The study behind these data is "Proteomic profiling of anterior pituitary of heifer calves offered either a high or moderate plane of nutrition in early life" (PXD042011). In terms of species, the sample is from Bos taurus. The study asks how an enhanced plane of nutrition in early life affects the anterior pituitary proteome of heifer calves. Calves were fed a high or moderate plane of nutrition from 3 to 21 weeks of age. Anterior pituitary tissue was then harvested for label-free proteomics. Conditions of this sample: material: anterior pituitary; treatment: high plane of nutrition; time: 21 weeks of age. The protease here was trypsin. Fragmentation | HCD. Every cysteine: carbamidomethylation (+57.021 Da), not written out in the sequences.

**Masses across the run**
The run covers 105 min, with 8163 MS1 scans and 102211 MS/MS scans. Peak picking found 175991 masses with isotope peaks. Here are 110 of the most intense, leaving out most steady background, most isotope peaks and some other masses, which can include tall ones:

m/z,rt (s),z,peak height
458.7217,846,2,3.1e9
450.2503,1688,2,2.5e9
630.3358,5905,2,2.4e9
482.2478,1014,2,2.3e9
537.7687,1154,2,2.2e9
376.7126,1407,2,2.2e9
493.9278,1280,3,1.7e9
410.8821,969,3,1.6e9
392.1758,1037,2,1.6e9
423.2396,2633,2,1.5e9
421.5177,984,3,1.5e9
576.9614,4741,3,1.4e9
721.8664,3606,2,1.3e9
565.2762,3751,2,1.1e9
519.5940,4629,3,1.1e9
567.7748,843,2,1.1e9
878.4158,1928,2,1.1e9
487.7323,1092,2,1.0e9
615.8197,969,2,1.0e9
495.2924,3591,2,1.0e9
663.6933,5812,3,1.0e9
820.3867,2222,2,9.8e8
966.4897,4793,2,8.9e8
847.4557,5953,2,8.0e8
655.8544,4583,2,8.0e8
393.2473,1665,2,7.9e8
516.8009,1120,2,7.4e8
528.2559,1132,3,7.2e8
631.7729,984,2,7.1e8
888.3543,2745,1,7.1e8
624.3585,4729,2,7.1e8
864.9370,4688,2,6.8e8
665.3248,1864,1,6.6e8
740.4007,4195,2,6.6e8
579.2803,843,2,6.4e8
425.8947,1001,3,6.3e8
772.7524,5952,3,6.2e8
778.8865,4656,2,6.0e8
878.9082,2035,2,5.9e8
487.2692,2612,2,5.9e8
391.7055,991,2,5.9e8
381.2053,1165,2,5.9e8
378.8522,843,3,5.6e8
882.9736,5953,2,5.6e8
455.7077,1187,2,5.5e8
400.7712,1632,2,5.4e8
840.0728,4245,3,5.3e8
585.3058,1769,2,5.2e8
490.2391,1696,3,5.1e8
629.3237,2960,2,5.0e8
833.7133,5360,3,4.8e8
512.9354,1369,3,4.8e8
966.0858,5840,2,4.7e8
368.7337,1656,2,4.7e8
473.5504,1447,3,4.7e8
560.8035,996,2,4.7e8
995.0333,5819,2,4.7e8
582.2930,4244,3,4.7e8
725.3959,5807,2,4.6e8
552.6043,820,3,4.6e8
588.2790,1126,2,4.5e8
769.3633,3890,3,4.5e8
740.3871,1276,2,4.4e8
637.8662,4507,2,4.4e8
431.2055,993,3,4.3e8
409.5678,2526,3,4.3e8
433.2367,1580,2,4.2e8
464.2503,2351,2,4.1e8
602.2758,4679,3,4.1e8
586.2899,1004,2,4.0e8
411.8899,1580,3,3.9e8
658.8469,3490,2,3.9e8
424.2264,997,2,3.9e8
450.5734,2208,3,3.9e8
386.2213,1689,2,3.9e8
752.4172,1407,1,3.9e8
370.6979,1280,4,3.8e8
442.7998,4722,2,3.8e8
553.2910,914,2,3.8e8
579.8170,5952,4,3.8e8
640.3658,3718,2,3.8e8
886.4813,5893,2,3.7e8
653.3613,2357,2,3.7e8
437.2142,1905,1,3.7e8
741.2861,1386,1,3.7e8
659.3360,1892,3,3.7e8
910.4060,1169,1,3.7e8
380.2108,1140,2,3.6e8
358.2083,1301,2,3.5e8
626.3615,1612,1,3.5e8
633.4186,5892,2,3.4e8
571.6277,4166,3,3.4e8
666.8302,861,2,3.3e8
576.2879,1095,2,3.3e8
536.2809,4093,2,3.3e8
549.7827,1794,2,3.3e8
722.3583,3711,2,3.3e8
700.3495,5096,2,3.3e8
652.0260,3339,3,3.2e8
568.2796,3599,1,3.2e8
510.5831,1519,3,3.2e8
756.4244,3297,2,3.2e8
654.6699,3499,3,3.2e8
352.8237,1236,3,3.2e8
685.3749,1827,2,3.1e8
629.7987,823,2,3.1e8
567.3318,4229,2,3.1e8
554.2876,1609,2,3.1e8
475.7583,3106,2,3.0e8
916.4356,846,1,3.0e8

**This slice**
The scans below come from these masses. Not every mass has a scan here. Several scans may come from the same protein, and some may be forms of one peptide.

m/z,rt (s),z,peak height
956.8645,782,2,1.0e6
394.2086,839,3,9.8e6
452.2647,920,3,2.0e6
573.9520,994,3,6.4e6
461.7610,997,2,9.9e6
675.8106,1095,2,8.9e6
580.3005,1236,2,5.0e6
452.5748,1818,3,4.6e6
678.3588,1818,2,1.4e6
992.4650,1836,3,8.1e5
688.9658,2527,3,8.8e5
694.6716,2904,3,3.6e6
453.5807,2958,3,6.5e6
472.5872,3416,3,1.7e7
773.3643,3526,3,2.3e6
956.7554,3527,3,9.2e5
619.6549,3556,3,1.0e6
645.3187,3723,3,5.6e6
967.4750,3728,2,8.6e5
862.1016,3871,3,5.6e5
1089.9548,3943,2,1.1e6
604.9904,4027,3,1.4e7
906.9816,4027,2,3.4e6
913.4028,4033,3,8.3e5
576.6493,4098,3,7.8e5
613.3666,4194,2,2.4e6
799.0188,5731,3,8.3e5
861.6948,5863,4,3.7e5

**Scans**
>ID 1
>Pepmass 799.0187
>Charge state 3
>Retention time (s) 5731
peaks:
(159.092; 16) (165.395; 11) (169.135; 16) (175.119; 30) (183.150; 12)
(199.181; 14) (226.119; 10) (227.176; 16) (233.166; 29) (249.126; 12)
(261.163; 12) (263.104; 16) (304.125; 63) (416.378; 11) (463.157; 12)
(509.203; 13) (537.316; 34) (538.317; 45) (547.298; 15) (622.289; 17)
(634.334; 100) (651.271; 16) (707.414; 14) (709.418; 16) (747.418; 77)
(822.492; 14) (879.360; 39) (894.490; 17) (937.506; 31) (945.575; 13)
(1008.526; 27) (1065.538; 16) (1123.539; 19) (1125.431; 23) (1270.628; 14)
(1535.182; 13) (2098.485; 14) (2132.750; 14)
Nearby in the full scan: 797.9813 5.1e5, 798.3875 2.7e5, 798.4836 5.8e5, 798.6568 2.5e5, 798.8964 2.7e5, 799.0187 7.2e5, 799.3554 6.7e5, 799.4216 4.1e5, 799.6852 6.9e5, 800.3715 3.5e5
Identified fragments:
  175.119 y1
  547.298 y4
  634.334 y5
  747.418 y6
  894.490 y7
  1008.526 y8
  1123.539 y9
  1270.628 y10
  651.271 b5
  879.360 b8
  1125.431 b10
  263.104 internal-DF
Best hit: RYSDEGGNMDFDNFISCLVR (confidence 0.99)

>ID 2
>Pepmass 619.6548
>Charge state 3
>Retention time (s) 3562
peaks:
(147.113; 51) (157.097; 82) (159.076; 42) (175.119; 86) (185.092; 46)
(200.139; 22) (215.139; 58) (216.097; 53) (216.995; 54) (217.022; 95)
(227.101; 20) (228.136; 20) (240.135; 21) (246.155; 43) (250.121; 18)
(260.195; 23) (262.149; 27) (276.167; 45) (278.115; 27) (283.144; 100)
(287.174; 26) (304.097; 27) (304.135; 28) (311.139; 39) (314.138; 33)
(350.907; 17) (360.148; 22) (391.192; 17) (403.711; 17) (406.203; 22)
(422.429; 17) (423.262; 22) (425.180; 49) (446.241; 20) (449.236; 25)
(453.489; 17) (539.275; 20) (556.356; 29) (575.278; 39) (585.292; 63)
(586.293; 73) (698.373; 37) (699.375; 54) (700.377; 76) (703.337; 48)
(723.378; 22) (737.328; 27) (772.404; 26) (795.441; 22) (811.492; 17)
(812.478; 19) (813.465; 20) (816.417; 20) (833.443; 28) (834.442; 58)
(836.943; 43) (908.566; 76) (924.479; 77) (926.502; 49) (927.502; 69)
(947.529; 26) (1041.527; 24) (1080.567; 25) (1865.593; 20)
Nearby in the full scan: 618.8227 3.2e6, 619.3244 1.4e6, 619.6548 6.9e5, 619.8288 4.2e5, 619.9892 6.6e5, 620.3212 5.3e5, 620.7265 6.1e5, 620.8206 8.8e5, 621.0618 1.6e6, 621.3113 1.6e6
Identified fragments:
  175.119 y1
  246.155 y2
  446.241 y4
  575.278 y5
  703.337 y6
  816.417 y7
  772.404 y13^2+
  836.943 y14^2+
  185.092 b2
  314.138 b3
  926.502 b8
  1041.527 b9
  157.097 a2
Best hit: SPEVLRPFDLQEAEAR (confidence 0.99)
Probable second peptide in the scan: RYNSLSILPAALGKPVR (3+, m/z 619.04): y5 556.356, b7 834.442, y9 908.566, b8 947.529

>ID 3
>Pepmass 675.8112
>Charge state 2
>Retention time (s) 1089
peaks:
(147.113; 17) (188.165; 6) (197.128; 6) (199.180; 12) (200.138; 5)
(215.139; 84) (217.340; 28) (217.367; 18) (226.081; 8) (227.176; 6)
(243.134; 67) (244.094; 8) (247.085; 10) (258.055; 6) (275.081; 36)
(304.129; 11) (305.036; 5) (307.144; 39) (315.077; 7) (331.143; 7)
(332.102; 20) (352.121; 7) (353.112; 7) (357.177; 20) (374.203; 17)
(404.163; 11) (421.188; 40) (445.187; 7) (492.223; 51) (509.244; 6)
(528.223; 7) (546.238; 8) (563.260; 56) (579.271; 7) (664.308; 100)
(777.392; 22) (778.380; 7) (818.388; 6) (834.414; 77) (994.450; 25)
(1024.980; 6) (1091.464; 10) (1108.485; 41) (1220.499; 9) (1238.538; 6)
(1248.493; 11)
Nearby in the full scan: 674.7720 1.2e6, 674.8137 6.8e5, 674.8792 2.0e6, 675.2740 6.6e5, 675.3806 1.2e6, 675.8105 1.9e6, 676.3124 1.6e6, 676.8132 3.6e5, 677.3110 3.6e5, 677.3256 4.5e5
Identified fragments:
  147.113 y1
  307.144 y2
  421.188 y3
  492.223 y4
  563.260 y5
  664.308 y6
  777.392 y7
  834.414 y8
  994.450 y9
  1108.485 y10
  243.134 b2
  357.177 b3
  404.163 y3-NH3
  546.238 y5-NH3
  1091.464 y10-NH3
  1220.499 y11-NH3
  215.139 a2
  226.081 internal-EN-H2O
  244.094 internal-EN
  247.085 internal-NC-CO
  275.081 internal-NC
  331.143 internal-CGL
  332.102 internal-NCG
  445.187 internal-NCGL
Best hit: LENCGLTAANCK (confidence 0.99)

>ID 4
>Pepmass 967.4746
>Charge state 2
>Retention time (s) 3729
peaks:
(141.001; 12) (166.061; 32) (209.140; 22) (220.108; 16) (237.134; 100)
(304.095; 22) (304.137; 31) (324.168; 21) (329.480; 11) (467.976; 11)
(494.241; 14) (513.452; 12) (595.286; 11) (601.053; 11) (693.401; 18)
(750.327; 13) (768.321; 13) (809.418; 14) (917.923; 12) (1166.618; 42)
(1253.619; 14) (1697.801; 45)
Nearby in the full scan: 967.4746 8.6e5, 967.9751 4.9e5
Identified fragments:
  494.241 y4
  595.286 y5
  809.418 y7
  1166.618 y10
  1697.801 y15
  917.923 y16^2+
  237.134 b2
  324.168 b3
  768.321 b7
  750.327 b7-H2O
  209.140 a2
Best hit: VHSENNSPFLTITSMTR (confidence 0.90)

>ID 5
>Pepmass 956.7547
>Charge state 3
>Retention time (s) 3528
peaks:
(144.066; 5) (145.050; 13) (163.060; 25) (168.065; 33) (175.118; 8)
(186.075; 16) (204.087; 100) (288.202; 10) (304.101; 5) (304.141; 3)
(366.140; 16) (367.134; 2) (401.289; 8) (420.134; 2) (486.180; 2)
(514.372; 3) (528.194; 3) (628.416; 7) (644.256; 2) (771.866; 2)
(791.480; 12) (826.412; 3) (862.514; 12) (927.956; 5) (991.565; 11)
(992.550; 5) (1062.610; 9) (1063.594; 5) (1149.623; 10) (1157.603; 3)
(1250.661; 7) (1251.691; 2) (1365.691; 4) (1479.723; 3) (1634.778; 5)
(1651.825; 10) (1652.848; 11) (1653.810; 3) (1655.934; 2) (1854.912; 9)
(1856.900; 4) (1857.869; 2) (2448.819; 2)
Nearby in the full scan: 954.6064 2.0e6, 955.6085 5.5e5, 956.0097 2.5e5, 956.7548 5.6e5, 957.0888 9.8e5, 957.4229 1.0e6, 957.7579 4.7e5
Identified fragments:
  175.118 y1
  288.202 y2
  401.289 y3
  514.372 y4
  628.416 y5
  791.480 y6
  862.514 y7
  991.565 y8
  1062.610 y9
  1149.623 y10
  1250.661 y11
  1365.691 y12
  1479.723 y13
  486.180 b5-NH3
  644.256 b7-NH3
  144.066 HexNAc fragment oxonium
  168.065 HexNAc-2H2O oxonium
  186.075 HexNAc-H2O oxonium
  204.087 HexNAc oxonium
  366.140 HexHexNAc oxonium
  528.194 Hex2HexNAc oxonium
  826.412 Y0^2+
  927.956 Y1^2+
  1651.825 Y0
  1854.912 Y1
Best hit: TAN[Glycan:HexNAc2Hex5]DTSAEAYNLLLR (confidence 0.90)

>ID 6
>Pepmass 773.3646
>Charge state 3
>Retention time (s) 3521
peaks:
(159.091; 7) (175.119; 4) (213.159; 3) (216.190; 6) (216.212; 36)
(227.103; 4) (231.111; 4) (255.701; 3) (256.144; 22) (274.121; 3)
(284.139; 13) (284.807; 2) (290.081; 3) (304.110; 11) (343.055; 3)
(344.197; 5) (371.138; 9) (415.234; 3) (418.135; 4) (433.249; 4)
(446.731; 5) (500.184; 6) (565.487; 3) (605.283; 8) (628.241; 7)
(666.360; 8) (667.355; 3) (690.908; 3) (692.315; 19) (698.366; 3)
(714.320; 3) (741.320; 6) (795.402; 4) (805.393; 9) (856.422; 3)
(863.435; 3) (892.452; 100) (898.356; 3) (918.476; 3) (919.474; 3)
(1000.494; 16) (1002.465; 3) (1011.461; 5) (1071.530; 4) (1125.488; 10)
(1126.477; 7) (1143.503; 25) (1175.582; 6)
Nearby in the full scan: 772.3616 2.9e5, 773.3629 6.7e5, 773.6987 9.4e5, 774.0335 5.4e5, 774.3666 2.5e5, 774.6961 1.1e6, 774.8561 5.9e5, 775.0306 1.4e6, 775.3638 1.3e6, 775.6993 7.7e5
Identified fragments:
  175.119 y1
  666.360 y5
  795.402 y6
  892.452 y7
  446.731 y7^2+
  1175.582 y9
  1143.503 b12
  1011.461 b11-H2O
  1125.488 b12-H2O
  1126.477 b12-NH3
  227.103 internal-PE
  256.144 internal-PW-CO
  284.139 internal-PW
  159.091 imm W
Best hit: EGSGDGGRAELNPWPEYINTR (confidence 0.90)

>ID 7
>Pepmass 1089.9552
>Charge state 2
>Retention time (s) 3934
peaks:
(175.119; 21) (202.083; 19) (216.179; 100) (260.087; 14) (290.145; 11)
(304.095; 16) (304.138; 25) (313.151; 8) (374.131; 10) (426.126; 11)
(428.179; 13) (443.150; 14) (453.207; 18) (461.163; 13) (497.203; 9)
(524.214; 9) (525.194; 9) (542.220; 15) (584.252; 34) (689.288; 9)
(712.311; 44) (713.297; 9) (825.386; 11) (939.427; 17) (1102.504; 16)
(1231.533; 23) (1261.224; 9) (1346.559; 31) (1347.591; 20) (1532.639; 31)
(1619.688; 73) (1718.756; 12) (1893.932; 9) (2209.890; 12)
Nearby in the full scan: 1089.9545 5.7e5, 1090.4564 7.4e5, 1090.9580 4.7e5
Identified fragments:
  175.119 y1
  290.145 y2
  453.207 y3
  584.252 y4
  712.311 y5
  825.386 y6
  939.427 y7
  1102.504 y8
  1231.533 y9
  1346.559 y10
  1532.639 y11
  1619.688 y12
  1718.756 y13
  202.083 b2
  374.131 b4
  461.163 b5
  443.150 b5-H2O
  542.220 b6-H2O
  260.087 internal-SDG
Best hit: NSDGSVSWDEYNIQMYDR (confidence 0.99)

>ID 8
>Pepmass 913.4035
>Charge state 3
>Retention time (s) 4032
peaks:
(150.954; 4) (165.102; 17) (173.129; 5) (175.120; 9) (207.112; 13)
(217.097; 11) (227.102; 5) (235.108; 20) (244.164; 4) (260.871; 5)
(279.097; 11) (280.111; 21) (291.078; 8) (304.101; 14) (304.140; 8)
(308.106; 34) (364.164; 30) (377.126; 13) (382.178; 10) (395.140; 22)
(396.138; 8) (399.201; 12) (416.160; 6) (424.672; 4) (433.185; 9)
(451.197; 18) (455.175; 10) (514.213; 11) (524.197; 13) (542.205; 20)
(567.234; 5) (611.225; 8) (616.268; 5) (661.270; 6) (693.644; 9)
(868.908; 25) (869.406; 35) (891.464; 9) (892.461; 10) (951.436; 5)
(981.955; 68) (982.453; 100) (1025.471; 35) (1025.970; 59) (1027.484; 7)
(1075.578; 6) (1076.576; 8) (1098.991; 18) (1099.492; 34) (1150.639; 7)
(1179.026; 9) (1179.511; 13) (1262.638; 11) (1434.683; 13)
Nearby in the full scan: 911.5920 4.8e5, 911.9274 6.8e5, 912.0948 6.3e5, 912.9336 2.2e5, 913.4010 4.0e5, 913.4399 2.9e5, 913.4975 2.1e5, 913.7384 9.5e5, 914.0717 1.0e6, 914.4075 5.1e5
Identified fragments:
  175.120 y1
  868.908 y16^2+
  981.955 y18^2+
  1025.471 y19^2+
  1179.026 y21^2+
  235.108 b2
  382.178 b3
  542.205 b4
  951.436 y8-NH3
  217.097 b2-H2O
  364.164 b3-H2O
  524.197 b4-H2O
  207.112 a2
  514.213 a4
  377.126 internal-SFC-H2O
  395.140 internal-SFC
  455.175 internal-FCF
  869.406 y16^2+ 13C
  982.453 y18^2+ 13C
  1025.970 y19^2+ 13C
Best hit: FSFCFSPEPEAEAEAAPGPRPCER (confidence 0.90)

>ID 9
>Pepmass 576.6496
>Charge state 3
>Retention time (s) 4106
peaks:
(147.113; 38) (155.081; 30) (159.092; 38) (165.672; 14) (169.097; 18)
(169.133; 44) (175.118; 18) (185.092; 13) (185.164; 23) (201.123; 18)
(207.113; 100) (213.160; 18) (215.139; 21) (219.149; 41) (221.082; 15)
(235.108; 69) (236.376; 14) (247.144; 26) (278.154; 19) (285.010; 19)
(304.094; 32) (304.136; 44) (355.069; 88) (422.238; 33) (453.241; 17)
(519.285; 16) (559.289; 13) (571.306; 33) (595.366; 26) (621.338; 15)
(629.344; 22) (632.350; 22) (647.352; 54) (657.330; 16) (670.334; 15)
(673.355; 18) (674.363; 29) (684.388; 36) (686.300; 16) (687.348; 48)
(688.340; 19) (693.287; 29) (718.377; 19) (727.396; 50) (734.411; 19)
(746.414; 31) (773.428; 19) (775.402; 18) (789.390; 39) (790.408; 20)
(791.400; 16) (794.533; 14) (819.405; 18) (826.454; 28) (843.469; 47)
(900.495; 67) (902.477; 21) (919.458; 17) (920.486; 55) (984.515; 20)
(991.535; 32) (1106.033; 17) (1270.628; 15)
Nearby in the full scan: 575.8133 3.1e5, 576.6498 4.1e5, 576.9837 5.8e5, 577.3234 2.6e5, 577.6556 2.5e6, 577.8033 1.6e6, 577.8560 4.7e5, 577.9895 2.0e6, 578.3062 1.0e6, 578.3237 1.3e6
Identified fragments:
  147.113 y1
  422.238 y3
  559.289 y4
  688.340 y5
  789.390 y6
  902.477 y7
  727.396 b6
  826.454 b7
  670.334 y5-H2O
  984.515 y8-NH3
  185.092 b3-NH3^2+
  718.377 b12-H2O^2+
Best hit: KQELLDVLTEHFQK (confidence 0.99)

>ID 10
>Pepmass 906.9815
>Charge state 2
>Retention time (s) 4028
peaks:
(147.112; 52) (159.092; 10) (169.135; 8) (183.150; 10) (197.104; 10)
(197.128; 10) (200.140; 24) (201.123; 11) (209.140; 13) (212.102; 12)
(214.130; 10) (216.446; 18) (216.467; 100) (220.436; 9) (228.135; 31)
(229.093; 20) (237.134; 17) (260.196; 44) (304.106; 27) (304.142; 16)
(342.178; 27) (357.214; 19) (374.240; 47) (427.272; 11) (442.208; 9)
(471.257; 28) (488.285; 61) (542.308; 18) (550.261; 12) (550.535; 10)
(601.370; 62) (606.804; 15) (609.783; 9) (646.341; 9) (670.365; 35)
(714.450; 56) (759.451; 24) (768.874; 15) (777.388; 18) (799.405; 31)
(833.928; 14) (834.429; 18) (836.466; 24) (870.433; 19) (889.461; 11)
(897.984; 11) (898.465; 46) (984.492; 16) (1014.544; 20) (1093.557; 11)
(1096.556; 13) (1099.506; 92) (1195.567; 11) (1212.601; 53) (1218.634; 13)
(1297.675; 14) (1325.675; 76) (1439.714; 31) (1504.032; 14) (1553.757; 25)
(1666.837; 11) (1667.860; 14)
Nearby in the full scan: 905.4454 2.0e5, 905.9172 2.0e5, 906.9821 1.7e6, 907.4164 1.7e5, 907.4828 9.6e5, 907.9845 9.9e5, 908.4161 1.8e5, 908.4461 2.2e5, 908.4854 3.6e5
Identified fragments:
  147.112 y1
  260.196 y2
  374.240 y3
  488.285 y4
  601.370 y5
  714.450 y6
  1014.544 y9
  214.130 b2
  542.308 b5
  670.365 b6
  799.405 b7
  870.433 b8
  984.492 b9
  1099.506 b10
  550.261 b10^2+
  1212.601 b11
  606.804 b11^2+
  1325.675 b12
  1439.714 b13
  1553.757 b14
  777.388 b14^2+
  1666.837 b15
  833.928 b15^2+
  357.214 y3-NH3
  471.257 y4-NH3
  197.104 b2-NH3
  1195.567 b11-NH3
  768.874 b14-NH3^2+
  897.984 precursor-H2O^2+
  898.465 precursor-NH3^2+
  200.140 internal-LN-CO
  228.135 internal-LN
  229.093 internal-NN
  342.178 internal-LNN
  834.429 b15^2+ 13C
Best hit: GRNTLQEANDILNNLK (confidence 0.99)

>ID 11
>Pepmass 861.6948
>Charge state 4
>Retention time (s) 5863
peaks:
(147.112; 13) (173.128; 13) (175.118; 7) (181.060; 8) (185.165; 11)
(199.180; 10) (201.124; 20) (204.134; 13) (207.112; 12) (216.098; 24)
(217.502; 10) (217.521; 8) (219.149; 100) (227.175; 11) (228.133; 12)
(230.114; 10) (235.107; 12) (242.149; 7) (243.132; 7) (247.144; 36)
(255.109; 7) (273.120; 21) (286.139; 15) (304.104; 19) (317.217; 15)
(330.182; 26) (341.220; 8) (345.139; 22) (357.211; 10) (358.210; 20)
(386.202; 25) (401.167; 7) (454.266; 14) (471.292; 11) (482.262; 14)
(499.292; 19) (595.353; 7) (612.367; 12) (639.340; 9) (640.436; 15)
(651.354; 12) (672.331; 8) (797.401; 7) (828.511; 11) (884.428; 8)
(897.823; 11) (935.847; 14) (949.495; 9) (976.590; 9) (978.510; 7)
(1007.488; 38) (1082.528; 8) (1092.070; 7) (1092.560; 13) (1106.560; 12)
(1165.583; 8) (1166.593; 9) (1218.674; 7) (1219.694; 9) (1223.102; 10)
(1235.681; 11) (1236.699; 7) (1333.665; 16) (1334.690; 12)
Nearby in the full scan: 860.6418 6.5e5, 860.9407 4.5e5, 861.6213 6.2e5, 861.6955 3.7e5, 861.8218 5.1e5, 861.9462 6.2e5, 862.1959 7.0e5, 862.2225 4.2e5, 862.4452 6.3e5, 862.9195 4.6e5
Identified fragments:
  147.112 y1
  672.331 y6
  1007.488 y9
  1106.560 y10
  1333.665 y13
  949.495 y18^2+
  1092.070 y21^2+
  1165.583 y22^2+
  1223.102 y23^2+
  273.120 b3
  386.202 b4
  499.292 b5
  612.367 b6
  255.109 b3-H2O
  482.262 b5-NH3
  595.353 b6-NH3
  358.210 a4
  471.292 a5
  228.133 internal-VGA
  286.139 internal-GDI
  345.139 internal-TQD
Best hit: GTNLLLSATQDFGDITVQHVGAVVPTHGFSSFK (confidence 0.90)

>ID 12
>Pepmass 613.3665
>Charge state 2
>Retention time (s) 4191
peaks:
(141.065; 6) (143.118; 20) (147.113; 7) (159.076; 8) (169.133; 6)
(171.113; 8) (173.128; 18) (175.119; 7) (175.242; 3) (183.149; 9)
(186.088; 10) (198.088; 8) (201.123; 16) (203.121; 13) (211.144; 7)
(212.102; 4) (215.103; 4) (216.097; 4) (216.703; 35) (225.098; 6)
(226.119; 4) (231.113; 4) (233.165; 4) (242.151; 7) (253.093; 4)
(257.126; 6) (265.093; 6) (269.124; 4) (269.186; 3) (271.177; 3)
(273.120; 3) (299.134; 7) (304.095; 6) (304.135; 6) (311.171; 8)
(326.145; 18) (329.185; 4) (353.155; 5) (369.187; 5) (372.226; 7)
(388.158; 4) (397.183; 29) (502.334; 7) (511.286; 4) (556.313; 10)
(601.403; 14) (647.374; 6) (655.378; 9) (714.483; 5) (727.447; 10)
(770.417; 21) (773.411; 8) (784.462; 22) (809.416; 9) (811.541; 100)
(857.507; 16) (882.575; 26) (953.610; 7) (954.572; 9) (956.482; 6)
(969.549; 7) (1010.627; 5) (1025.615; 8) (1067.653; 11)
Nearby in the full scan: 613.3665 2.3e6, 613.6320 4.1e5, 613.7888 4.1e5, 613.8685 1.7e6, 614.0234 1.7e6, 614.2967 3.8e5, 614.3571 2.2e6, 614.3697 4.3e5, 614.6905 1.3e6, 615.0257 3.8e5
Identified fragments:
  175.119 y1
  502.334 y4
  601.403 y5
  714.483 y6
  811.541 y7
  882.575 y8
  953.610 y9
  1010.627 y10
  1067.653 y11
  159.076 b2
  216.097 b3
  273.120 b4
  271.177 y2-NH3
  141.065 b2-H2O
  198.088 b3-H2O
  326.145 b5-H2O
  397.183 b6-H2O
  186.088 internal-GGA
  257.126 internal-GGAA
Best hit: GTGGAAPIVTLLR (confidence 0.99)

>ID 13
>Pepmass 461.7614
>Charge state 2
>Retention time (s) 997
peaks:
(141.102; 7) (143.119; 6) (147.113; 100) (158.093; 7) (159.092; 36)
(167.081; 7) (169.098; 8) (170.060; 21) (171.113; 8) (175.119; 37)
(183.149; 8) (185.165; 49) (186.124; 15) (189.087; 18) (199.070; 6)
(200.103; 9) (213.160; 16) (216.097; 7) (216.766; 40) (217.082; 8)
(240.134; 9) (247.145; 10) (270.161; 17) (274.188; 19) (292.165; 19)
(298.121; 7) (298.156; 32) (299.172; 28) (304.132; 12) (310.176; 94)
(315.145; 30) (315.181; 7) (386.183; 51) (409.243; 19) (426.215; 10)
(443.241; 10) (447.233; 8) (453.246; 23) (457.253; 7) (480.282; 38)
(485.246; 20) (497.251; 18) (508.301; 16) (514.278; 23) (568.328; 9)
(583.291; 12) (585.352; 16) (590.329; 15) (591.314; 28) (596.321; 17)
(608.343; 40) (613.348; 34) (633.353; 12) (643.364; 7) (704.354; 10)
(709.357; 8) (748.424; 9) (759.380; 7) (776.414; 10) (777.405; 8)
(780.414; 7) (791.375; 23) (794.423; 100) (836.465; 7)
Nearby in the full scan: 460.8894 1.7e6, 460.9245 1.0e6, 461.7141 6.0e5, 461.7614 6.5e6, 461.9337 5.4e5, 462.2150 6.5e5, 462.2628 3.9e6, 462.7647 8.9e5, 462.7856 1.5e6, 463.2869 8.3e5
Identified fragments:
  147.113 y1
  310.176 y2
  409.243 y3
  480.282 y4
  608.343 y5
  794.423 y6
  315.181 b2
  443.241 b3
  514.278 b4
  613.348 b5
  776.414 b6
  292.165 y2-H2O
  591.314 y5-NH3
  777.405 y6-NH3
  298.156 b2-NH3
  426.215 b3-NH3
  497.251 b4-NH3
  596.321 b5-NH3
  759.380 b6-NH3
  585.352 a5
  453.246 precursor-NH3^2+
  143.119 internal-AV-CO
  171.113 internal-AV
  200.103 internal-QA
  299.172 internal-QAV
  315.145 internal-WQ
  386.183 internal-WQA
  159.092 imm W
Best hit: KWQAVYK (confidence 0.99)

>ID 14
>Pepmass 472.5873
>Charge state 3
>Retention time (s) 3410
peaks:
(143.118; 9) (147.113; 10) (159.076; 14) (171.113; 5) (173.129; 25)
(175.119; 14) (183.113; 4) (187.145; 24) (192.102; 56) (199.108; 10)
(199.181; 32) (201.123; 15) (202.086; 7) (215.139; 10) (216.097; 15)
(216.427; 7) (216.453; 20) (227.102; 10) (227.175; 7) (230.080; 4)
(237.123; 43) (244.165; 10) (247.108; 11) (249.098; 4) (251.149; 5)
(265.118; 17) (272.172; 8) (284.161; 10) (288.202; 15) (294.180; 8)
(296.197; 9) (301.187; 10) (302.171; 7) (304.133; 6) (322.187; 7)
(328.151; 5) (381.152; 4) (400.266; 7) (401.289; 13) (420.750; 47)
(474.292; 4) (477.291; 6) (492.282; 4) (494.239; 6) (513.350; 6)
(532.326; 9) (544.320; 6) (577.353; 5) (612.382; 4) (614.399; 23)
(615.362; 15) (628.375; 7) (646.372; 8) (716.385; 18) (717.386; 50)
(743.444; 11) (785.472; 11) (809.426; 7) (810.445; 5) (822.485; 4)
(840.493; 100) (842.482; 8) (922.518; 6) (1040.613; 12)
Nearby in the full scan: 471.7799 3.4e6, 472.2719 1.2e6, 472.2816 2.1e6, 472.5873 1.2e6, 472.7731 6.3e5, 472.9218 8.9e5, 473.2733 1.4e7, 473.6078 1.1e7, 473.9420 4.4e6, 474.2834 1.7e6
Identified fragments:
  175.119 y1
  288.202 y2
  401.289 y3
  532.326 y4
  646.372 y5
  809.426 y6
  922.518 y7
  494.239 b4
Best hit: LNEHLYNMIIR (confidence 0.90)

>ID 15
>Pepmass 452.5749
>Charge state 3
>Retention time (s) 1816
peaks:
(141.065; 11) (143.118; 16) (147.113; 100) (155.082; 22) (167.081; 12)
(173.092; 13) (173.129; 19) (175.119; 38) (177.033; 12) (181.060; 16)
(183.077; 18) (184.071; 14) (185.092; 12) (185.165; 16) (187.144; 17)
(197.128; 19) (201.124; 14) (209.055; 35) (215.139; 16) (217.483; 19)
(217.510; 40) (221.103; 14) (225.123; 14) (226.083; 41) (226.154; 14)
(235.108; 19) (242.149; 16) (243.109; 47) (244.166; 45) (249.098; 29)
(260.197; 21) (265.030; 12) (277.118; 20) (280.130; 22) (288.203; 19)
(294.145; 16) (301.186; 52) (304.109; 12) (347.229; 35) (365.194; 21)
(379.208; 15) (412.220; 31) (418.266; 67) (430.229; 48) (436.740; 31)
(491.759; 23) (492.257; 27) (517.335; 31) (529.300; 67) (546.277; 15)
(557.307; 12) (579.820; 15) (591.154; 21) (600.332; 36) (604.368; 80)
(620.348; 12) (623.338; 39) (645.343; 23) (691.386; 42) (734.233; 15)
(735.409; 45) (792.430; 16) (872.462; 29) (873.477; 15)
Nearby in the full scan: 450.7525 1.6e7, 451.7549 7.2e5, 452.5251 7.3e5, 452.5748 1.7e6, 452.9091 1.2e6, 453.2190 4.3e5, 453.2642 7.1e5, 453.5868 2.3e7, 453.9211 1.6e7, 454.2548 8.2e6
Identified fragments:
  147.113 y1
  260.197 y2
  347.229 y3
  418.266 y4
  517.335 y5
  604.368 y6
  735.409 y7
  872.462 y8
  436.740 y8^2+
  557.307 y10^2+
  243.109 b2
  201.124 y4-NH3^2+
  491.759 y9-H2O^2+
  492.257 y9-NH3^2+
  226.083 b2-NH3
  379.208 internal-LQH
Best hit: NQLQHMSVASIK (confidence 0.99)

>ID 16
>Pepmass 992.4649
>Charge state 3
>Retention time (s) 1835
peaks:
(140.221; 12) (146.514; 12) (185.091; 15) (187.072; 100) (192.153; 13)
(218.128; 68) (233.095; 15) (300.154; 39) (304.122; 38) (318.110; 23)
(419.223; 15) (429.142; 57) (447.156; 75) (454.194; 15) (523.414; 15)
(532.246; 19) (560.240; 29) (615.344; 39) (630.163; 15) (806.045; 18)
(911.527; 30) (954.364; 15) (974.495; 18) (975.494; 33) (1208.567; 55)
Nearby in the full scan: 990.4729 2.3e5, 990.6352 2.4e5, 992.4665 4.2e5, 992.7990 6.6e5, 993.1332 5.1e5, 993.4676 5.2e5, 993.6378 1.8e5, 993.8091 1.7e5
Identified fragments:
  419.223 y4
  615.344 y6
  911.527 y9
  1208.567 y24^2+
  318.110 b3
  447.156 b4
  560.240 b5
  429.142 b4-H2O
  233.095 a2
  187.072 internal-GE
  300.154 internal-GEI
Best hit: EMGEIPGESTPTESSTESSQPAKPVSGQK (confidence 0.60)

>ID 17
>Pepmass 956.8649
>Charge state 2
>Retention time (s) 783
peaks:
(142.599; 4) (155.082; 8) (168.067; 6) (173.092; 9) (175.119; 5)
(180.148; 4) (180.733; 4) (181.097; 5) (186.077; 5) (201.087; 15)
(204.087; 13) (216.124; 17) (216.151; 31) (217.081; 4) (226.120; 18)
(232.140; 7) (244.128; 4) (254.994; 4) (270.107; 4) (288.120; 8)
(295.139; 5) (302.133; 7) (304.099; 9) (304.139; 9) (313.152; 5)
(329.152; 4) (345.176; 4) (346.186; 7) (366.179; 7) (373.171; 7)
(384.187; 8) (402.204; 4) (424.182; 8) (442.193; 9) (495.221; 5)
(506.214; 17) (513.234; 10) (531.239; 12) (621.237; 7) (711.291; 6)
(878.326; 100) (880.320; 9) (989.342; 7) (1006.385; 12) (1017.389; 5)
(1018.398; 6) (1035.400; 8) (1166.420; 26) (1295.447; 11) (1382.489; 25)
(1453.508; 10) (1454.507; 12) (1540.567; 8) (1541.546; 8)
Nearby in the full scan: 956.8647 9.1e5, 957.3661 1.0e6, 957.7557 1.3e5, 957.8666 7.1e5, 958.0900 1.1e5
Identified fragments:
  175.119 y1
  232.140 y2
  346.186 y3
  506.214 y4
  621.237 y5
  878.326 y7
  1006.385 y8
  1166.420 y9
  1295.447 y10
  1382.489 y11
  1453.508 y12
  1540.567 y13
  173.092 b2
  244.128 b3
  373.171 b4
  531.239 b6
  1035.400 b10
  329.152 y3-NH3
  989.342 y8-NH3
  155.082 b2-H2O
  226.120 b3-H2O
  442.193 b5-H2O
  513.234 b6-H2O
  1017.389 b10-H2O
  345.176 a4
  201.087 internal-AE
  217.081 internal-ES
  270.107 internal-AES-H2O
  288.120 internal-AES
  302.133 internal-TAE
  1018.398 b10-H2O 13C
  1454.507 y12 13C
Best hit: ATAESASECQPCDCNGR (confidence 0.99)

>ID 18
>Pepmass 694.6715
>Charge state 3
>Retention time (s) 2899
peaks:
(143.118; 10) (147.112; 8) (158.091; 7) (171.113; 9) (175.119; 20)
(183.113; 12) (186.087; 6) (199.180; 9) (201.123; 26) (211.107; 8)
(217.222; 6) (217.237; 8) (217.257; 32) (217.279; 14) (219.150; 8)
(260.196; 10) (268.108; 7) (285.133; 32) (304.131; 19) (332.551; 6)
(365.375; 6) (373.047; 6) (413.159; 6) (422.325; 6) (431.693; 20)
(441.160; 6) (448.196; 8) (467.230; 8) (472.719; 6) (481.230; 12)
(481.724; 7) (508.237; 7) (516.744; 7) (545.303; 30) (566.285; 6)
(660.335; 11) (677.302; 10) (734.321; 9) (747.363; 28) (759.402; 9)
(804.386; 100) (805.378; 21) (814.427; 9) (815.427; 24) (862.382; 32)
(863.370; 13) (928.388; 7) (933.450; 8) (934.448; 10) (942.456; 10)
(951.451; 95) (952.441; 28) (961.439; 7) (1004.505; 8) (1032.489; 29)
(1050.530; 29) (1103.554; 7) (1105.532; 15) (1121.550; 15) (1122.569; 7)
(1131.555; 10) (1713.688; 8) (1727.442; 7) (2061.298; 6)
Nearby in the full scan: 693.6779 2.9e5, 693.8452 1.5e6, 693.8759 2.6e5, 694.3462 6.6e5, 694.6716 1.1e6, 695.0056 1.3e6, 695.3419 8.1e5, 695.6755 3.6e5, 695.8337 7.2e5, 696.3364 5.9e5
Identified fragments:
  175.119 y1
  545.303 y4
  660.335 y5
  747.363 y6
  804.386 y7
  951.451 y8
  1050.530 y9
  1121.550 y10
  677.302 b5
  734.321 b6
  862.382 b7
  431.693 b7^2+
  961.439 b8
  481.230 b8^2+
  1032.489 b9
  516.744 b9^2+
  1131.555 b10
  566.285 b10^2+
  158.091 y1-NH3
  933.450 y8-H2O
  467.230 y8-H2O^2+
  1103.554 y10-H2O
  472.719 b8-NH3^2+
  508.237 b9-NH3^2+
  143.118 internal-VA-CO
  171.113 internal-VA
  186.087 internal-GQ
Best hit: QNRYDGQVAVFGSDLQER (confidence 0.99)

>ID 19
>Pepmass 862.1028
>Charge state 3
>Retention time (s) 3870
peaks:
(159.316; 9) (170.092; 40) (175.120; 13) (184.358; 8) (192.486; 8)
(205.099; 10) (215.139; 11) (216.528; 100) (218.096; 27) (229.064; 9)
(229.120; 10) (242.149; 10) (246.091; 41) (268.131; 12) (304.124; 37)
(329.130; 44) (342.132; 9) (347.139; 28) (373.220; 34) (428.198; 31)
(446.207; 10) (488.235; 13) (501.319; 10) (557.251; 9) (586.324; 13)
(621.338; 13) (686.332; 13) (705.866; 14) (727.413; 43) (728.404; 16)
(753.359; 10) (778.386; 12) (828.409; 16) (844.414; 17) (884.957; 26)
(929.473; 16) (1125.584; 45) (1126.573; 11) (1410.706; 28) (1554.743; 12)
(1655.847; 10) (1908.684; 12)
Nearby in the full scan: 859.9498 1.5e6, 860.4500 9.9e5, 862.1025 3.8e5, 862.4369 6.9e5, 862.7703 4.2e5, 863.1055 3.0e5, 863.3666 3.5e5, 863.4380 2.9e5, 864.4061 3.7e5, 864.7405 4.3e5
Identified fragments:
  175.120 y1
  373.220 y3
  501.319 y4
  727.413 y6
  1125.584 y10
  1410.706 y13
  705.866 y13^2+
  1655.847 y16
  828.409 y16^2+
  884.957 y17^2+
  246.091 b2
  347.139 b3
  446.207 b4
  929.473 b8
  229.064 b2-NH3
  329.130 b3-H2O
  428.198 b4-H2O
  218.096 a2
  215.139 internal-LT
  229.120 internal-VE
  242.149 internal-QL
Best hit: NMTVEQLLTGSPTSPTAEPEKPTR (confidence 0.90)

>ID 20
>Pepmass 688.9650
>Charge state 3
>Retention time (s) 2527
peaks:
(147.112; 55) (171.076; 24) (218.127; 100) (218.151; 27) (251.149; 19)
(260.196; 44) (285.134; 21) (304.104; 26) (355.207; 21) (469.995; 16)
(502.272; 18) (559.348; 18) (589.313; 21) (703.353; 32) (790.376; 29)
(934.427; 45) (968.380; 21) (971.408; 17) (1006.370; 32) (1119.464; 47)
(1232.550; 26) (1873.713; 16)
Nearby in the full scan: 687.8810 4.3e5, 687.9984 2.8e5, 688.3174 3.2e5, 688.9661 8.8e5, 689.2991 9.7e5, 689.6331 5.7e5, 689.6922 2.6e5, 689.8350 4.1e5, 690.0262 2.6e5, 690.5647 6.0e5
Identified fragments:
  147.112 y1
  218.151 y2
  355.207 y3
  502.272 y4
  589.313 y5
  703.353 y6
  790.376 y7
  934.427 y9
  968.380 b8
Best hit: NGFFHYDSYGSSNSFHAK (confidence 0.99)

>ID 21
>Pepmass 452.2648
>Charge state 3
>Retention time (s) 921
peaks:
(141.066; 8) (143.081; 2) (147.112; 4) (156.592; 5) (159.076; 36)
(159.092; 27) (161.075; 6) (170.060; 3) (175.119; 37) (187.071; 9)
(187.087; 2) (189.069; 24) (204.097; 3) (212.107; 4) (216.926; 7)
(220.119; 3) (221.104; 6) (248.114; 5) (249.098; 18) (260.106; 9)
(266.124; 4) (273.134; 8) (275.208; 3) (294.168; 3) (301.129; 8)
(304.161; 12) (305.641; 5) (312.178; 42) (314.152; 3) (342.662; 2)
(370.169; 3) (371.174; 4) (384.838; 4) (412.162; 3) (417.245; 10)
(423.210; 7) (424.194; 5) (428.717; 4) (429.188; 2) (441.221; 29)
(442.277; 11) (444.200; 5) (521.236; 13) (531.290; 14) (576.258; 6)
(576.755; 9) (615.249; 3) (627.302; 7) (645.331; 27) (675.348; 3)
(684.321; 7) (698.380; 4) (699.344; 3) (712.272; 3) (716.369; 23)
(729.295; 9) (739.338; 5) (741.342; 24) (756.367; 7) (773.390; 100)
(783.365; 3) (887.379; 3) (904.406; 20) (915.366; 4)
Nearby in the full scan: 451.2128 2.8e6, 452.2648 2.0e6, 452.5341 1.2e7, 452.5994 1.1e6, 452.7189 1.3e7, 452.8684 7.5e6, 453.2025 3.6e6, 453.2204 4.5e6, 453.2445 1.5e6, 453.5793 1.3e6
Identified fragments:
  175.119 y1
  442.277 y4
  698.380 b6
Best hit: LRAVEESKPGLR (confidence 0.90)
Probable second peptide in the scan: DAQHYGGWEHR (3+, m/z 452.53): b2 187.071, y2 312.178, y3 441.221, b5 615.249, y4 627.302, y5 684.321, b7 729.295, y6 741.342, y7 904.406

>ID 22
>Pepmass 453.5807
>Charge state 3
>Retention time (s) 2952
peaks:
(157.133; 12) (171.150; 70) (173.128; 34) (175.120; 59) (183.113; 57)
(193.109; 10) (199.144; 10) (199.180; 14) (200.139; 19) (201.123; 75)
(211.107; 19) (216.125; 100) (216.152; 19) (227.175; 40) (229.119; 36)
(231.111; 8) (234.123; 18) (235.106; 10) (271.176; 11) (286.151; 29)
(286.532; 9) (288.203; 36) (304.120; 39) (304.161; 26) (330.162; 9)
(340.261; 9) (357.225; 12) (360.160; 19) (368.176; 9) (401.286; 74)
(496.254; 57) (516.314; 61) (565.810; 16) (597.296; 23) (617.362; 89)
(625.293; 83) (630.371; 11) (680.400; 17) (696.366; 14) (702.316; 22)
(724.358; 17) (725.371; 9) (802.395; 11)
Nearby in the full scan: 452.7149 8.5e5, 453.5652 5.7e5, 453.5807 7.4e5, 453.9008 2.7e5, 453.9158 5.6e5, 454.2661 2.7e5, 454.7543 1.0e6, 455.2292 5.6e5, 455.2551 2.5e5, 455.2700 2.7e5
Identified fragments:
  175.120 y1
  288.203 y2
  401.286 y3
  516.314 y4
  617.362 y5
  565.810 y9^2+
  229.119 b2
  271.176 y2-NH3
  211.107 b2-H2O
  496.254 b4-H2O
  625.293 b5-H2O
  724.358 b6-H2O
  201.123 a2
  330.162 a3
  199.180 internal-LL-CO
  227.175 internal-LL
  286.151 internal-ER
Best hit: EVEREVTDLLR (confidence 0.99)

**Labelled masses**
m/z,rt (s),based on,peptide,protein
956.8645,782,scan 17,ATAESASECQPCDCNGR,LAMC1
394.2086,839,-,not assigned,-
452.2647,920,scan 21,LRAVEESKPGLR,RNH1
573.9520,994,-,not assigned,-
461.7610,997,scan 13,KWQAVYK,CAPNS1
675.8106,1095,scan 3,LENCGLTAANCK,RNH1
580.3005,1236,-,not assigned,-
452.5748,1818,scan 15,NQLQHMSVASIK,RPA2
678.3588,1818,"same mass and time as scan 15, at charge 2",NQLQHMSVASIK,RPA2
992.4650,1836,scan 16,EMGEIPGESTPTESSTESSQPAKPVSGQK (uncertain),"CLCC1, if the peptide is right"
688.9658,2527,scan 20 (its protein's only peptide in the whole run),NGFFHYDSYGSSNSFHAK,SENP8 (rests on one peptide)
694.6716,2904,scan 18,QNRYDGQVAVFGSDLQER,UBA1
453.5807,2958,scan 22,EVEREVTDLLR,LAMC1
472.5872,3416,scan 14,LNEHLYNMIIR,CAPNS1
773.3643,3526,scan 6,EGSGDGGRAELNPWPEYINTR,TARS1
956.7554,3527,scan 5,TAN[Glycan:HexNAc2Hex5]DTSAEAYNLLLR,LAMC1
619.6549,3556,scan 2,SPEVLRPFDLQEAEAR,CLCC1
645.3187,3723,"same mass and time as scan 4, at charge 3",VHSENNSPFLTITSMTR,RPN1
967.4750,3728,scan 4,VHSENNSPFLTITSMTR,RPN1
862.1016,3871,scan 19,NMTVEQLLTGSPTSPTAEPEKPTR,UBE2O
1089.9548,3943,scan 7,NSDGSVSWDEYNIQMYDR,RCN2
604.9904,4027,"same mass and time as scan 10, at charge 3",GRNTLQEANDILNNLK,LAMC1
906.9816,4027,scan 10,GRNTLQEANDILNNLK,LAMC1
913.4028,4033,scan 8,FSFCFSPEPEAEAEAAPGPRPCER,SQSTM1
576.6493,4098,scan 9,KQELLDVLTEHFQK,XRCC6
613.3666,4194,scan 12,GTGGAAPIVTLLR,LRP1
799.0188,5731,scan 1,RYSDEGGNMDFDNFISCLVR,CAPNS1
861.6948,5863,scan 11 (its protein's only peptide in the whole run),GTNLLLSATQDFGDITVQHVGAVVPTHGFSSFK,CANT1 (rests on one peptide)

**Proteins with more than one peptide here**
- Scans 1, 13 and 14: 3 peptides of Calpain small subunit 1 (CAPNS1, P13135). These scans cover residues 168-174 and 200-230 of its 263 residues.
- Scans 3 and 21: 2 peptides of Ribonuclease inhibitor (RNH1, A0AAA9SSX1). These scans cover residues 275-286 and 516-527 of its 530 residues.
- Scans 5, 10, 17 and 22: 4 peptides of Laminin subunit gamma-1 (LAMC1, F1MD77). These scans cover residues 330-346, 1076-1086, 1202-1216 and 1355-1370 of its 1608 residues.